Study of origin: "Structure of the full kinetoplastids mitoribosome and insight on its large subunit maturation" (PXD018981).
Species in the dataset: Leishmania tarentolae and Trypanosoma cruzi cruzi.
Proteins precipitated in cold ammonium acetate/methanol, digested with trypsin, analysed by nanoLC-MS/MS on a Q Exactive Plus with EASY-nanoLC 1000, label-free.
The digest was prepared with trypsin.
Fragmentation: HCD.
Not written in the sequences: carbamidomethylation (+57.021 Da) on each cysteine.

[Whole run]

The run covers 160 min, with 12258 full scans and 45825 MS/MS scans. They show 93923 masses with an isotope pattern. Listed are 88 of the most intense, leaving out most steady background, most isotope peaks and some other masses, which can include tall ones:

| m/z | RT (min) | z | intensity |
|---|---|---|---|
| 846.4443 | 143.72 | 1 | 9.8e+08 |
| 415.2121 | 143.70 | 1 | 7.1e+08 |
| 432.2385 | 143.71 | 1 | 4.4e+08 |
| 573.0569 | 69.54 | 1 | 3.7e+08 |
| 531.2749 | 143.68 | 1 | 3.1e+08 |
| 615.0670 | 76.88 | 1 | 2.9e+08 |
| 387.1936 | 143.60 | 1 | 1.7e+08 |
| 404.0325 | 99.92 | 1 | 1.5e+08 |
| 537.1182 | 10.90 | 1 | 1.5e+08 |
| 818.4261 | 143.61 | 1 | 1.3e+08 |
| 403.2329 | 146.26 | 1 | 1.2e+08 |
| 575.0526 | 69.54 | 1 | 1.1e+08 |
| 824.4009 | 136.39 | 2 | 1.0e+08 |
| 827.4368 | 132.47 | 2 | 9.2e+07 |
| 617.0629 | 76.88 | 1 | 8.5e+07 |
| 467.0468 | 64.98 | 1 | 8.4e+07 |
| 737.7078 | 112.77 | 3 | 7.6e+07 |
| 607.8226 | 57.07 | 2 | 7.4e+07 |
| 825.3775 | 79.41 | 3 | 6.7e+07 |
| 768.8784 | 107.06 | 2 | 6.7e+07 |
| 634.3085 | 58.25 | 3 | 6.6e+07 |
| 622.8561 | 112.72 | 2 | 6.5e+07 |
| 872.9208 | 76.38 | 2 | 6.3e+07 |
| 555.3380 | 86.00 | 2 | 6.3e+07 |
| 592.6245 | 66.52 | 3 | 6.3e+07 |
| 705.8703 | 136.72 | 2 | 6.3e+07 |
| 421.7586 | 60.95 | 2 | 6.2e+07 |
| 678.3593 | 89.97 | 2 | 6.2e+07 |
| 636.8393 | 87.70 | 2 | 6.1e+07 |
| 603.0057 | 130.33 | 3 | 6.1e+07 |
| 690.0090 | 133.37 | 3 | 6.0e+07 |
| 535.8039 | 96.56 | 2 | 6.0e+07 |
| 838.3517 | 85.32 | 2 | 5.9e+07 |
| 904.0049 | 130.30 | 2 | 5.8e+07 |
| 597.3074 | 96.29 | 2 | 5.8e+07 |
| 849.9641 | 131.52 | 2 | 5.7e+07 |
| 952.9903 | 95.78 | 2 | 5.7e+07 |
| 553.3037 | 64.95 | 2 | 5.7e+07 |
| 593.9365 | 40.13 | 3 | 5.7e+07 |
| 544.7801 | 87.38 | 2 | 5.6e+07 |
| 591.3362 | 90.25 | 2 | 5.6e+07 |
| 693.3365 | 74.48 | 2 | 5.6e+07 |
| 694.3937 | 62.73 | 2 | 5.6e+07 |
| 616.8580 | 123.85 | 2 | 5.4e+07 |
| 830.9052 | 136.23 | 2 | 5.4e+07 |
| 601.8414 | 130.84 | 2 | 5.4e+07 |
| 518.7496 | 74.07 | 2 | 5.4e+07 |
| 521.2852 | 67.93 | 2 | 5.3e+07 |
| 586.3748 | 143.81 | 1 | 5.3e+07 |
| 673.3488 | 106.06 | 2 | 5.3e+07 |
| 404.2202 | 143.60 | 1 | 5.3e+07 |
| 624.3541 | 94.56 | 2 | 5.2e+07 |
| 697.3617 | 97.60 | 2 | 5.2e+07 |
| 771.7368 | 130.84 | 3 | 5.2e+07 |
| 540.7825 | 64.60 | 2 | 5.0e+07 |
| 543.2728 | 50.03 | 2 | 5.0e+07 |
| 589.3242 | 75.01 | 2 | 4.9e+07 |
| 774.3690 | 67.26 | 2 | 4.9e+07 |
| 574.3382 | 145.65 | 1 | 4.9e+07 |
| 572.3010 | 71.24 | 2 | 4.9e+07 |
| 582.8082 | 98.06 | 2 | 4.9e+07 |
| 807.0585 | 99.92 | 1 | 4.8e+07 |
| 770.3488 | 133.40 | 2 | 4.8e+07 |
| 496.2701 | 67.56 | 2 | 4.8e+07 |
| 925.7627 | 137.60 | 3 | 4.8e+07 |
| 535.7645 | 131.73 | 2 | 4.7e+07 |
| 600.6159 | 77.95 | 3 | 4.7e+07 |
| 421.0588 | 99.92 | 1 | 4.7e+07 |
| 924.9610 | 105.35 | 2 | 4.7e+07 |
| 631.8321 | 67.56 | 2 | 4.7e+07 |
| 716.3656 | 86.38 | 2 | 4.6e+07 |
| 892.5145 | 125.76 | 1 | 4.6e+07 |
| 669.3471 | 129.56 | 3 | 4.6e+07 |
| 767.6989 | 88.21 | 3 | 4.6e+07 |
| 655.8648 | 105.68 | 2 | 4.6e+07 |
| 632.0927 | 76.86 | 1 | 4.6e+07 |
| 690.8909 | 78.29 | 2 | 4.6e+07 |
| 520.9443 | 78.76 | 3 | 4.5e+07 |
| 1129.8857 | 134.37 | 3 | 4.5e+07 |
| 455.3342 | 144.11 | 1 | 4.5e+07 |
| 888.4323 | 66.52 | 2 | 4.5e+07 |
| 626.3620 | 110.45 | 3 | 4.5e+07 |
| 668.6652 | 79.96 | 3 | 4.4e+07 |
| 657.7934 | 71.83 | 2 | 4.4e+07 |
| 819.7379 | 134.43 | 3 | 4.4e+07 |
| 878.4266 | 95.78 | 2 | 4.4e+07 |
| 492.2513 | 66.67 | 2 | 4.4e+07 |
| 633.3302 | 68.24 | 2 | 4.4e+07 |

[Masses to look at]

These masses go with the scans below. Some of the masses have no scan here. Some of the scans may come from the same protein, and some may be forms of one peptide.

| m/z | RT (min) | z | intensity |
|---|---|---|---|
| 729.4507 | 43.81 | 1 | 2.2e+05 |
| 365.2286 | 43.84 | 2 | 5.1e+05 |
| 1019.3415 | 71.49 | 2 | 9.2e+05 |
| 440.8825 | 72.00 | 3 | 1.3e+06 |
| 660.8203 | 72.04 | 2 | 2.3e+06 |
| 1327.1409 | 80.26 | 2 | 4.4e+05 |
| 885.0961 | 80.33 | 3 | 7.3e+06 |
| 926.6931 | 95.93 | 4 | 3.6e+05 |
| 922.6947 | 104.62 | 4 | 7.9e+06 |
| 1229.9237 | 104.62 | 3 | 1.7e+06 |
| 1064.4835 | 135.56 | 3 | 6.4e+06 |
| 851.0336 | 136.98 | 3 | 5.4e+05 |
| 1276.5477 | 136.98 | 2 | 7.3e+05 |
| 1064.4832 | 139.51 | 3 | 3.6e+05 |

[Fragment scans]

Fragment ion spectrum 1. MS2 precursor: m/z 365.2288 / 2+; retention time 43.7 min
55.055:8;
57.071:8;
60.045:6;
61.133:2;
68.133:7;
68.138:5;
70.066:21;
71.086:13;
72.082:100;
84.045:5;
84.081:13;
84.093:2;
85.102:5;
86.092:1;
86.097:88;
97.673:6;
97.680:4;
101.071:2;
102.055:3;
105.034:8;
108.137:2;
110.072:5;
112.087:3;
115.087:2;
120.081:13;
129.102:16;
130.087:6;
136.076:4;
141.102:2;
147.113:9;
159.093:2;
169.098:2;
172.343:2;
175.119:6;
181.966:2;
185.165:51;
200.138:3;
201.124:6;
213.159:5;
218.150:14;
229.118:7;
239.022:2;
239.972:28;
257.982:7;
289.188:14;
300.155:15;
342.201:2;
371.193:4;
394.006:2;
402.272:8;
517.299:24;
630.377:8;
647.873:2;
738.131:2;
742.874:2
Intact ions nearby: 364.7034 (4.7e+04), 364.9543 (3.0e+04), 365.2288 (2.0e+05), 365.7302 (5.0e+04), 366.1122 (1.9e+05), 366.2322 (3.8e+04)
Ions assigned: 147.113 is y1, 218.150 is y2, 289.188 is y3, 402.272 is y4, 517.299 is y5, 630.377 is y6, 213.159 is b2, 129.102 is y1-H2O, 130.087 is y1-NH3, 200.138 is y2-H2O, 201.124 is y2-NH3, 185.165 is a2, 229.118 is int ID, 300.155 is int DIA, 342.201 is int IDI, 371.193 is int DIAA, 72.082 is immonium V, 84.081 is immonium K-NH3, 86.097 is immonium L/I
What it could be:
1. VIDIAAK - high, 99%
From: Mitochondrial small ribosomal subunit Rsm22 (LtaPh_2403200, A0A640KIN5)

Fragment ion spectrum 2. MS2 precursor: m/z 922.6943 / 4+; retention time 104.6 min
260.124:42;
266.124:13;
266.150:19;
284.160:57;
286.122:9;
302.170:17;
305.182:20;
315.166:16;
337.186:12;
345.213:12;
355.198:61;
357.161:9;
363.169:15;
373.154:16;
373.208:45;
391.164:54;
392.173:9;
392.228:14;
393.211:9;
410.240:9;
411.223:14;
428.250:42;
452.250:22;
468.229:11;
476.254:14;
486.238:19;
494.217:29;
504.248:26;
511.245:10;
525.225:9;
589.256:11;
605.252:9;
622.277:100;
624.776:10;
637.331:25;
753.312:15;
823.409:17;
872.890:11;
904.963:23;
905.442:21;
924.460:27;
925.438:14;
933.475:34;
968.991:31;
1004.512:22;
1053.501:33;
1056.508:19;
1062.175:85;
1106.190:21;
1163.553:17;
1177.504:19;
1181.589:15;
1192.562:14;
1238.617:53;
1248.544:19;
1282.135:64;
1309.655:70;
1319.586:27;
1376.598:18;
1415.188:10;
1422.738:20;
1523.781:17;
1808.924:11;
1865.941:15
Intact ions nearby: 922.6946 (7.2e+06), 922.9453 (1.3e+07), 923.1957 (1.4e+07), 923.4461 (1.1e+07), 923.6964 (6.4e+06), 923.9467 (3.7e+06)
Ions assigned: 305.182 is y3, 452.250 is y4, 637.331 is y6, 823.409 is y7, 924.460 is y8, 1053.501 is y9, 1181.589 is y10, 1238.617 is y11, 1309.655 is y12, 1422.738 is y13, 1523.781 is y14, 1808.924 is y17, 904.963 is y17^2, 1865.941 is y18, 933.475 is y18^2, 968.991 is y19^2, 1004.512 is y20^2, 1282.135 is y26^2, 1062.175 is y32^3, 302.170 is b3, 373.208 is b4, 504.248 is b5, 284.160 is b3-H2O, 355.198 is b4-H2O, 486.238 is b5-H2O, 345.213 is a4, 476.254 is a5, 260.124 is int STA, 266.124 is int HQ, 286.122 is int MPG, 315.166 is int GKE, 357.161 is int AMPG, 363.169 is int QFS, 391.164 is int STAM, 494.217 is int MHQP, 622.277 is int PGAMHQ
What it could be:
1. ISTAMPGAMHQPGESGQAAGPSTTIAGKETWGQFSAK - high, 99%
From: Mitochondrial small ribosomal subunit Rsm22 (LtaPh_2403200, A0A640KIN5)

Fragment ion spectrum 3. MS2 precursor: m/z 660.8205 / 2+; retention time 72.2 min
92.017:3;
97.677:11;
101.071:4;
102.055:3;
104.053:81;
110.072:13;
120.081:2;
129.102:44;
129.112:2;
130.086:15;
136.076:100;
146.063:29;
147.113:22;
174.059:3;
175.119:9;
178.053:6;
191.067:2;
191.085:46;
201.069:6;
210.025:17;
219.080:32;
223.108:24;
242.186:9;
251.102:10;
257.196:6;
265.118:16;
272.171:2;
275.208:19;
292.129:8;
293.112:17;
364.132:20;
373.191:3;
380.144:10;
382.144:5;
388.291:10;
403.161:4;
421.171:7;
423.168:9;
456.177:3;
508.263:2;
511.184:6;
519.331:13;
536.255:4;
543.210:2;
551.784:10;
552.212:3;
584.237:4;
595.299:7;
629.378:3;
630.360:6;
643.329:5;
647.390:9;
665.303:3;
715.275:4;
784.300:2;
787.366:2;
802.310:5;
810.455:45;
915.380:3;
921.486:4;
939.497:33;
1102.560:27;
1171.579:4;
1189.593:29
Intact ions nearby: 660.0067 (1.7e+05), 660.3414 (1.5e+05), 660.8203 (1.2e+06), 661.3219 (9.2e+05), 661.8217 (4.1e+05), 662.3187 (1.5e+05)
Ions assigned: 147.113 is y1, 275.208 is y2, 388.291 is y3, 519.331 is y4, 647.390 is y5, 810.455 is y6, 939.497 is y7, 1102.560 is y8, 551.784 is y8^2, 1189.593 is y9, 595.299 is y9^2, 219.080 is b2, 382.144 is b3, 511.184 is b4, 802.310 is b6, 129.102 is y1-H2O, 130.086 is y1-NH3, 257.196 is y2-H2O, 630.360 is y5-NH3, 921.486 is y7-H2O, 1171.579 is y9-H2O, 201.069 is b2-H2O, 364.132 is b3-H2O, 784.300 is b6-H2O, 191.085 is a2, 223.108 is int SY-CO, 242.186 is int LK, 251.102 is int SY, 265.118 is int YE-CO, 292.129 is int YQ, 293.112 is int YE, 373.191 is int QML, 380.144 is int SYE, 403.161 is int EYQ-H2O, 421.171 is int EYQ, 423.168 is int YQM, 456.177 is int YEY, 536.255 is int YQML, 543.210 is int SYEY, 552.212 is int EYQM, 584.237 is int YEYQ, 101.071 is immonium Q, 102.055 is immonium E, 104.053 is immonium M, 136.076 is immonium Y
What it could be:
1. MSYEYQMLKK - high, 99%
From: Mitochondrial small ribosomal subunit Rsm22 (LtaPh_2403200, A0A640KIN5)

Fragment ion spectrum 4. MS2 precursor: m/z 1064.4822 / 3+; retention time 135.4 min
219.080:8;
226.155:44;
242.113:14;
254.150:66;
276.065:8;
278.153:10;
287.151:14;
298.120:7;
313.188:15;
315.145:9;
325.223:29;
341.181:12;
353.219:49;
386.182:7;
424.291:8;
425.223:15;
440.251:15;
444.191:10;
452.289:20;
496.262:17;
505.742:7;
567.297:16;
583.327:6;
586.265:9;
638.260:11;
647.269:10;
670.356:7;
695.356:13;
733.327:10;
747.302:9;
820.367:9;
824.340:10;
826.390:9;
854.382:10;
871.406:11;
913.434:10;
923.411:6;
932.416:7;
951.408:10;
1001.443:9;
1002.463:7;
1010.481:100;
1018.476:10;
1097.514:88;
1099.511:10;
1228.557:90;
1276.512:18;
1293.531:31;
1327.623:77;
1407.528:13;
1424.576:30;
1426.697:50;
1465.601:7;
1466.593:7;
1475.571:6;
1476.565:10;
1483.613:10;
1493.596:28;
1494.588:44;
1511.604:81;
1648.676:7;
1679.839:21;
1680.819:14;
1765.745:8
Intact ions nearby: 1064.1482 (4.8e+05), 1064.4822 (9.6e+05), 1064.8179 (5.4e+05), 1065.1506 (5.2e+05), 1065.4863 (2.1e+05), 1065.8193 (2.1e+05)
Ions assigned: 278.153 is y2, 425.223 is y3, 496.262 is y4, 567.297 is y5, 695.356 is y6, 826.390 is y7, 913.434 is y8, 1010.481 is y9, 505.742 is y9^2, 1097.514 is y10, 1228.557 is y11, 1327.623 is y12, 1426.697 is y13, 1679.839 is y16, 315.145 is b2, 386.182 is b3, 871.406 is b7, 1018.476 is b8, 1293.531 is b10, 647.269 is b10^2, 1424.576 is b11, 1511.604 is b12, 932.416 is b16^2, 298.120 is b2-NH3, 854.382 is b7-NH3, 1001.443 is b8-NH3, 1276.512 is b10-NH3, 638.260 is b10-H2O^2, 1493.596 is b12-H2O, 1494.588 is b12-NH3, 747.302 is b12-H2O^2, 824.340 is b14-H2O^2, 923.411 is b16-H2O^2, 287.151 is a2, 1483.613 is a12, 219.080 is int MS, 242.113 is int SPG, 254.150 is int PGV, 276.065 is int CD, 341.181 is int SPGV, 353.219 is int PGVV, 444.191 is int PSMQ, 452.289 is int PGVVV, 583.327 is int PGVVVM, 586.265 is int PSMQAA
What it could be:
1. QWAVRDDFCDMSPGVVVMSPSMQAAFMK at M+1 - high, 99%
From: Mitochondrial small ribosomal subunit Rsm22 (LtaPh_2403200, A0A640KIN5)

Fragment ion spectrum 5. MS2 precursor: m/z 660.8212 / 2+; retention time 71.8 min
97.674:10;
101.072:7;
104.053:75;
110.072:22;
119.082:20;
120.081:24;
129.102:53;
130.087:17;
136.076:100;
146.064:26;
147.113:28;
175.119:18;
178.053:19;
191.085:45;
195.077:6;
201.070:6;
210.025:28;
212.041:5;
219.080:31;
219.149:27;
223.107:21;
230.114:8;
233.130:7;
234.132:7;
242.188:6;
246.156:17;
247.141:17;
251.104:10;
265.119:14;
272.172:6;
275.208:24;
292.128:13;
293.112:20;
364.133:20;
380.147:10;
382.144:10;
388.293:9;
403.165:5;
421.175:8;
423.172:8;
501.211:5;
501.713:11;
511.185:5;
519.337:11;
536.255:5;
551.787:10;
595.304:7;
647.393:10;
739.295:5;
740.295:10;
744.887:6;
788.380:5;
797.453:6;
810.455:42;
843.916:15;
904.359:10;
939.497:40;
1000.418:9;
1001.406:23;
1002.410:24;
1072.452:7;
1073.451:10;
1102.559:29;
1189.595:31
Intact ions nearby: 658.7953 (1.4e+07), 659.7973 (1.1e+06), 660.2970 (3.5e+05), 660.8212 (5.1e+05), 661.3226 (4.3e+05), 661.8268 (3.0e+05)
The same precursor as scan 3 and at about the same time. The peaks in common include that scan's y4, y5, y6, y7, y8, y8^2, y9 and y9^2.
Ions assigned: 147.113 is y1, 275.208 is y2, 388.293 is y3, 519.337 is y4, 647.393 is y5, 810.455 is y6, 939.497 is y7, 1102.559 is y8, 551.787 is y8^2, 1189.595 is y9, 595.304 is y9^2, 219.080 is b2, 382.144 is b3, 511.185 is b4, 129.102 is y1-H2O, 130.087 is y1-NH3, 201.070 is b2-H2O, 364.133 is b3-H2O, 191.085 is a2, 223.107 is int SY-CO, 242.188 is int LK, 251.104 is int SY, 265.119 is int YE-CO, 292.128 is int YQ, 293.112 is int YE, 380.147 is int SYE, 403.165 is int EYQ-H2O, 421.175 is int EYQ, 423.172 is int YQM, 536.255 is int YQML, 101.072 is immonium Q, 104.053 is immonium M, 136.076 is immonium Y
What it could be:
1. MSYEYQMLKK - high, 99%
From: Mitochondrial small ribosomal subunit Rsm22 (LtaPh_2403200, A0A640KIN5)

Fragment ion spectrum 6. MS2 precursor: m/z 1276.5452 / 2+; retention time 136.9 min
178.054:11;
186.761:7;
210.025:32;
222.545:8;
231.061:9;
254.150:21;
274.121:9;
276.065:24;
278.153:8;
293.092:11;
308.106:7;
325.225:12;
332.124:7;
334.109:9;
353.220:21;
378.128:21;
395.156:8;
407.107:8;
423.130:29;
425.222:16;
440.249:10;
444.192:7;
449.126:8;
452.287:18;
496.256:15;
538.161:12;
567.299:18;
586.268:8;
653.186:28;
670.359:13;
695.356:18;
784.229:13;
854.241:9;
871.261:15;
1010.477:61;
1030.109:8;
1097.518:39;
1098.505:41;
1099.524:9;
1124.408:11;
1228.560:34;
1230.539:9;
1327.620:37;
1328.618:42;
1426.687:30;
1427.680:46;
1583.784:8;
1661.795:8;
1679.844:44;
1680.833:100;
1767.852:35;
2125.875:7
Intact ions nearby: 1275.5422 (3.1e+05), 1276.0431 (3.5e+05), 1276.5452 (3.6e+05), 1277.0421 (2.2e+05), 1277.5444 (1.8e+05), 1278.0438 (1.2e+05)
Ions assigned: 278.153 is y2, 425.222 is y3, 496.256 is y4, 567.299 is y5, 695.356 is y6, 1010.477 is y9, 1097.518 is y10, 1228.560 is y11, 1327.620 is y12, 1426.687 is y13, 1679.844 is y16, 231.061 is b2, 378.128 is b3, 538.161 is b4, 653.186 is b5, 784.229 is b6, 871.261 is b7, 1124.408 is b10, 2125.875 is b20, 254.150 is int PGV, 276.065 is int CD, 308.106 is int FC, 334.109 is int DMS, 353.220 is int PGVV, 407.107 is int CDM, 423.130 is int DFC, 444.192 is int PSMQ, 452.287 is int PGVVV, 586.268 is int PSMQAA, 1328.618 is y12+i, 1427.680 is y13+i
What it could be:
1. DDFCDMSPGVVVMSPSMQAAFMK at M+2 - high, 99%
From: Mitochondrial small ribosomal subunit Rsm22 (LtaPh_2403200, A0A640KIN5)

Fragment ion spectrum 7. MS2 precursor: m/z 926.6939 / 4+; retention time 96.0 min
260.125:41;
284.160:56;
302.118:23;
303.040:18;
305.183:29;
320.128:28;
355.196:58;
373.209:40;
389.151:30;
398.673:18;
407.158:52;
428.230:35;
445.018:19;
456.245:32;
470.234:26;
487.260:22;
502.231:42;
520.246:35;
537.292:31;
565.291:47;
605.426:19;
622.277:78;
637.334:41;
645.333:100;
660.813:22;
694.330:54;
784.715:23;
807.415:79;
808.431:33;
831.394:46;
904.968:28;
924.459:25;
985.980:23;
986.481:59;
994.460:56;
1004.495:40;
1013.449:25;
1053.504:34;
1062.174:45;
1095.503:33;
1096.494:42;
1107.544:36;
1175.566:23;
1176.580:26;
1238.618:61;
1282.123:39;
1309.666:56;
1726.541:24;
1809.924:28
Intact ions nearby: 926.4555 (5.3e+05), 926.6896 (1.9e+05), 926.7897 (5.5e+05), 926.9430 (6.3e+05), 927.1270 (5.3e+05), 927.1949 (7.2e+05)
Relative to scan 2, this peptide measures about 16.00 Da heavier. Recurring here: that scan's y8, y9, y11, y12, y17^2, y20^2, y26^2 and y32^3. Shifted by that mass: scan 2's b5 to 520.246.
Ions assigned: 305.183 is y3, 637.334 is y6, 924.459 is y8, 1053.504 is y9, 1238.618 is y11, 1309.666 is y12, 904.968 is y17^2, 1004.495 is y20^2, 1282.123 is y26^2, 1062.174 is y32^3, 373.209 is b4, 520.246 is b5, 1013.449 is b10, 284.160 is b3-H2O, 355.196 is b4-H2O, 456.245 is b5-CH4SO, 502.231 is b5-H2O, 260.125 is int STA, 302.118 is int M[Oxidation]PG, 320.128 is int TAM[Oxidation], 407.158 is int STAM[Oxidation], 622.277 is int PGAMHQ
What it could be:
1. ISTAM[Oxidation]PGAMHQPGESGQAAGPSTTIAGKETWGQFSAK - medium, 65%
2. ISTAMPGAM[Oxidation]HQPGESGQAAGPSTTIAGKETWGQFSAK - very low, 25%
The fragments leave the site open.
From: Mitochondrial small ribosomal subunit Rsm22 (LtaPh_2403200, A0A640KIN5)

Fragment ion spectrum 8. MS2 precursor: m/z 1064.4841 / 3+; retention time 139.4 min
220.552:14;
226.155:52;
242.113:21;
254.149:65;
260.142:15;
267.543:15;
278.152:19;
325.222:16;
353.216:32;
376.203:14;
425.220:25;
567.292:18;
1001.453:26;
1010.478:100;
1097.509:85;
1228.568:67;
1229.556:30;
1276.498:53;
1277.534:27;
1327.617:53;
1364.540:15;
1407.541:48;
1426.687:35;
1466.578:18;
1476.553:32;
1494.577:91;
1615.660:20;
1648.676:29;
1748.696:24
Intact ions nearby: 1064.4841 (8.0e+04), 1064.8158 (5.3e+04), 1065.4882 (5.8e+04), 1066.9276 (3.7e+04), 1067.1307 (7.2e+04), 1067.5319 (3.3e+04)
Ions assigned: 278.152 is y2, 425.220 is y3, 567.292 is y5, 1010.478 is y9, 1097.509 is y10, 1327.617 is y12, 1426.687 is y13, 260.142 is y2-H2O, 1001.453 is b8-NH3, 1276.498 is b10-NH3, 1407.541 is b11-NH3, 1494.577 is b12-NH3, 242.113 is int SPG, 254.149 is int PGV, 353.216 is int PGVV
What it could be:
1. QWAVRDDFCDMSPGVVVMSPSMQAAFMK at M+1 - fairly high, 90%
From: Mitochondrial small ribosomal subunit Rsm22 (LtaPh_2403200, A0A640KIN5)

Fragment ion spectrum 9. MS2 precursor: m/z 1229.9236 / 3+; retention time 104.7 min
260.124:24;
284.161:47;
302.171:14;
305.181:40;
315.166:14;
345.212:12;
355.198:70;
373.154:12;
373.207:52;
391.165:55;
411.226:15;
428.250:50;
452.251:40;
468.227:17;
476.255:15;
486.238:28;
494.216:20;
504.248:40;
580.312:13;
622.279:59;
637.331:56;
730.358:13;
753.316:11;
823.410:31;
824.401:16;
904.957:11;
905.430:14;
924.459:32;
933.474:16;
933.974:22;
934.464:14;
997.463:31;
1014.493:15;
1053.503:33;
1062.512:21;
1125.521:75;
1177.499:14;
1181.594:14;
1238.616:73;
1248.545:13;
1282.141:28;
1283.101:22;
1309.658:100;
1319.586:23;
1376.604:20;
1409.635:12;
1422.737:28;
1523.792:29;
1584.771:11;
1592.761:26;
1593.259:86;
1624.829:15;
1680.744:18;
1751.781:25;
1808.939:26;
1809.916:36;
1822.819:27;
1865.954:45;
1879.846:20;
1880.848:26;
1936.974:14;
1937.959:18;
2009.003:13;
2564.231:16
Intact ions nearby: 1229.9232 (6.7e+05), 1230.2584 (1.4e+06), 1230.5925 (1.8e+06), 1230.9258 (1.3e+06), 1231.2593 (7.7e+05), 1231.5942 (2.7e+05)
The same neutral mass as scan 2, in a different charge state and at about the same time. The peaks in common include that scan's y12, y13, y14, y17, y17^2, y18, y18^2 and y26^2.
Ions assigned: 305.181 is y3, 452.251 is y4, 580.312 is y5, 637.331 is y6, 823.410 is y7, 924.459 is y8, 1053.503 is y9, 1181.594 is y10, 1238.616 is y11, 1309.658 is y12, 1422.737 is y13, 1523.792 is y14, 1624.829 is y15, 1808.939 is y17, 904.957 is y17^2, 1865.954 is y18, 933.474 is y18^2, 1936.974 is y19, 1282.141 is y26^2, 1592.761 is y32^2, 302.171 is b3, 373.207 is b4, 504.248 is b5, 997.463 is b10, 1125.521 is b11, 1680.744 is b17, 1751.781 is b18, 1822.819 is b19, 1879.846 is b20, 284.161 is b3-H2O, 355.198 is b4-H2O, 486.238 is b5-H2O, 345.212 is a4, 476.255 is a5, 260.124 is int STA, 315.166 is int GKE, 391.165 is int STAM, 494.216 is int MHQP, 622.279 is int PGAMHQ, 933.974 is y18^2+i, 1593.259 is y32^2+i, 1880.848 is b20+i
What it could be:
1. ISTAMPGAMHQPGESGQAAGPSTTIAGKETWGQFSAK - high, 99%
From: Mitochondrial small ribosomal subunit Rsm22 (LtaPh_2403200, A0A640KIN5)

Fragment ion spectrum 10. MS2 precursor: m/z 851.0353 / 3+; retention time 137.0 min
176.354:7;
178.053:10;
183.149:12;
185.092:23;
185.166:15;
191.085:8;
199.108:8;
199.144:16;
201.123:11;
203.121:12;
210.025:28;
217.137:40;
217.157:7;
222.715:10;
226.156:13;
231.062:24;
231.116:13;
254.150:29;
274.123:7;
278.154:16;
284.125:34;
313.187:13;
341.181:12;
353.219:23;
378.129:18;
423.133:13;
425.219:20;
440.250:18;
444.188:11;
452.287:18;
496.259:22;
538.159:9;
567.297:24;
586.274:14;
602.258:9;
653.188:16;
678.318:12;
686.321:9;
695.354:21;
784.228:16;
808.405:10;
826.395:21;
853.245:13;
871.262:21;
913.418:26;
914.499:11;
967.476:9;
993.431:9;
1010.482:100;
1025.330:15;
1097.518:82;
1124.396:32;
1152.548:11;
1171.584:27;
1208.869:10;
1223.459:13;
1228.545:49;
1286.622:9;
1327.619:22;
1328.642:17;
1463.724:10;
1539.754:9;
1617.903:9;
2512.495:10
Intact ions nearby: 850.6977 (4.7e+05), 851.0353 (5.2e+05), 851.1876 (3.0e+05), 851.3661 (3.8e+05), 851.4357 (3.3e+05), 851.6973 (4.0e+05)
Ions assigned: 278.154 is y2, 425.219 is y3, 496.259 is y4, 567.297 is y5, 695.354 is y6, 826.395 is y7, 913.418 is y8, 1010.482 is y9, 1097.518 is y10, 1228.545 is y11, 1327.619 is y12, 231.062 is b2, 378.129 is b3, 538.159 is b4, 653.188 is b5, 784.228 is b6, 871.262 is b7, 1025.330 is b9, 1124.396 is b10, 1223.459 is b11, 678.318 is y6-NH3, 853.245 is b7-H2O, 185.092 is int SP, 199.144 is int VV, 203.121 is int VM-CO, 231.116 is int VM, 254.150 is int PGV, 341.181 is int SPGV, 353.219 is int PGVV, 423.133 is int DFC, 444.188 is int PSMQ, 452.287 is int PGVVV
What it could be:
1. DDFCDMSPGVVVMSPSMQAAFMK at M+1 - high, 99%
From: Mitochondrial small ribosomal subunit Rsm22 (LtaPh_2403200, A0A640KIN5)

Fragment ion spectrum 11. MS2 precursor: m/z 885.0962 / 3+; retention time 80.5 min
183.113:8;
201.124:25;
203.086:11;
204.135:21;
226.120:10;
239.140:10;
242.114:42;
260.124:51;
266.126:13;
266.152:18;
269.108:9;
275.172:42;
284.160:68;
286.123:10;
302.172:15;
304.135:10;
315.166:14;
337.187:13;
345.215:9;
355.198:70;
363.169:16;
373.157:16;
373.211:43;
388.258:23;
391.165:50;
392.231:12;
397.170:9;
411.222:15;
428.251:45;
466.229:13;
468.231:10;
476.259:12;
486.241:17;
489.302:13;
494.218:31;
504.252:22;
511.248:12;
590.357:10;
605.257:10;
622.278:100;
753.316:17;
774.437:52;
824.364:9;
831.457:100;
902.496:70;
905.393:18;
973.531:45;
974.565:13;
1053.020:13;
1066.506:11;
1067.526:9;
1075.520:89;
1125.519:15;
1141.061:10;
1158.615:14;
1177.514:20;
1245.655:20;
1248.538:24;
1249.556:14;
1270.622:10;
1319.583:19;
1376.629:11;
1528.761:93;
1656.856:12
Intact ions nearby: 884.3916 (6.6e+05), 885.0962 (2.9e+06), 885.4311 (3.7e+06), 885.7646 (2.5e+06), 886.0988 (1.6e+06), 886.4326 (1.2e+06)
Against scan 2, this peptide measures about 1034.48 Da lighter. Recurring here: that scan's b3, b4 and b5. Moved by the same mass: scan 2's y11 to 204.135 (y2 here), y12 to 275.172 (y3 here), y13 to 388.258 (y4 here), y14 to 489.302 (y5 here), y17 to 774.437 (y8 here).
Ions assigned: 204.135 is y2, 275.172 is y3, 388.258 is y4, 489.302 is y5, 590.357 is y6, 774.437 is y8, 831.457 is y9, 902.496 is y10, 973.531 is y11, 1158.615 is y13, 1245.655 is y14, 1528.761 is y17, 1075.520 is y23^2, 201.124 is b2, 302.172 is b3, 373.211 is b4, 504.252 is b5, 1125.519 is b11, 1066.506 is y23-H2O^2, 183.113 is b2-H2O, 284.160 is b3-H2O, 355.198 is b4-H2O, 486.241 is b5-H2O, 345.215 is a4, 203.086 is int AM, 226.120 is int QP, 242.114 is int GPS, 260.124 is int STA, 266.126 is int HQ, 269.108 is int MH, 286.123 is int MPG, 304.135 is int TAM, 391.165 is int STAM, 494.218 is int MHQP, 622.278 is int PGAMHQ
What it could be:
1. ISTAMPGAMHQPGESGQAAGPSTTIAGK - high, 99%
From: Mitochondrial small ribosomal subunit Rsm22 (LtaPh_2403200, A0A640KIN5)

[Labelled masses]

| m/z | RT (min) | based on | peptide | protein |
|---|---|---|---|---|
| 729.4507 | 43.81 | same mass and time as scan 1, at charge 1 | VIDIAAK | Mitochondrial small ribosomal subunit Rsm22 (A0A640KIN5) |
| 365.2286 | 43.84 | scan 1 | VIDIAAK | Mitochondrial small ribosomal subunit Rsm22 (A0A640KIN5) |
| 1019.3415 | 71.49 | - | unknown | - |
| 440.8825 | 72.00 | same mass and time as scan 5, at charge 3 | MSYEYQMLKK | Mitochondrial small ribosomal subunit Rsm22 (A0A640KIN5) |
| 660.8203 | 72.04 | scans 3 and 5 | MSYEYQMLKK | Mitochondrial small ribosomal subunit Rsm22 (A0A640KIN5) |
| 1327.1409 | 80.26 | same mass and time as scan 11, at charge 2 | ISTAMPGAMHQPGESGQAAGPSTTIAGK | Mitochondrial small ribosomal subunit Rsm22 (A0A640KIN5) |
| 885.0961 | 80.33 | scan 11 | ISTAMPGAMHQPGESGQAAGPSTTIAGK | Mitochondrial small ribosomal subunit Rsm22 (A0A640KIN5) |
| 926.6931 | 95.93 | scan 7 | ISTAM[Oxidation]PGAMHQPGESGQAAGPSTTIAGKETWGQFSAK (site uncertain) | Mitochondrial small ribosomal subunit Rsm22 (A0A640KIN5) |
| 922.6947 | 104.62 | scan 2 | ISTAMPGAMHQPGESGQAAGPSTTIAGKETWGQFSAK | Mitochondrial small ribosomal subunit Rsm22 (A0A640KIN5) |
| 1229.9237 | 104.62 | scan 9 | ISTAMPGAMHQPGESGQAAGPSTTIAGKETWGQFSAK | Mitochondrial small ribosomal subunit Rsm22 (A0A640KIN5) |
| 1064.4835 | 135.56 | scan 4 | QWAVRDDFCDMSPGVVVMSPSMQAAFMK at M+1 | Mitochondrial small ribosomal subunit Rsm22 (A0A640KIN5) |
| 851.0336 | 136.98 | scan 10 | DDFCDMSPGVVVMSPSMQAAFMK at M+1 | Mitochondrial small ribosomal subunit Rsm22 (A0A640KIN5) |
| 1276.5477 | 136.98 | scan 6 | DDFCDMSPGVVVMSPSMQAAFMK at M+2 | Mitochondrial small ribosomal subunit Rsm22 (A0A640KIN5) |
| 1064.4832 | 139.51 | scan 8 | QWAVRDDFCDMSPGVVVMSPSMQAAFMK at M+1 | Mitochondrial small ribosomal subunit Rsm22 (A0A640KIN5) |

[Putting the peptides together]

- Scans 1, 2, 3, 4, 5, 6, 7, 8, 9, 10 and 11: 6 peptides of Mitochondrial small ribosomal subunit Rsm22 (LtaPh_2403200, A0A640KIN5). These scans cover residues 48-84, 94-110 and 120-147 of its 1040 residues.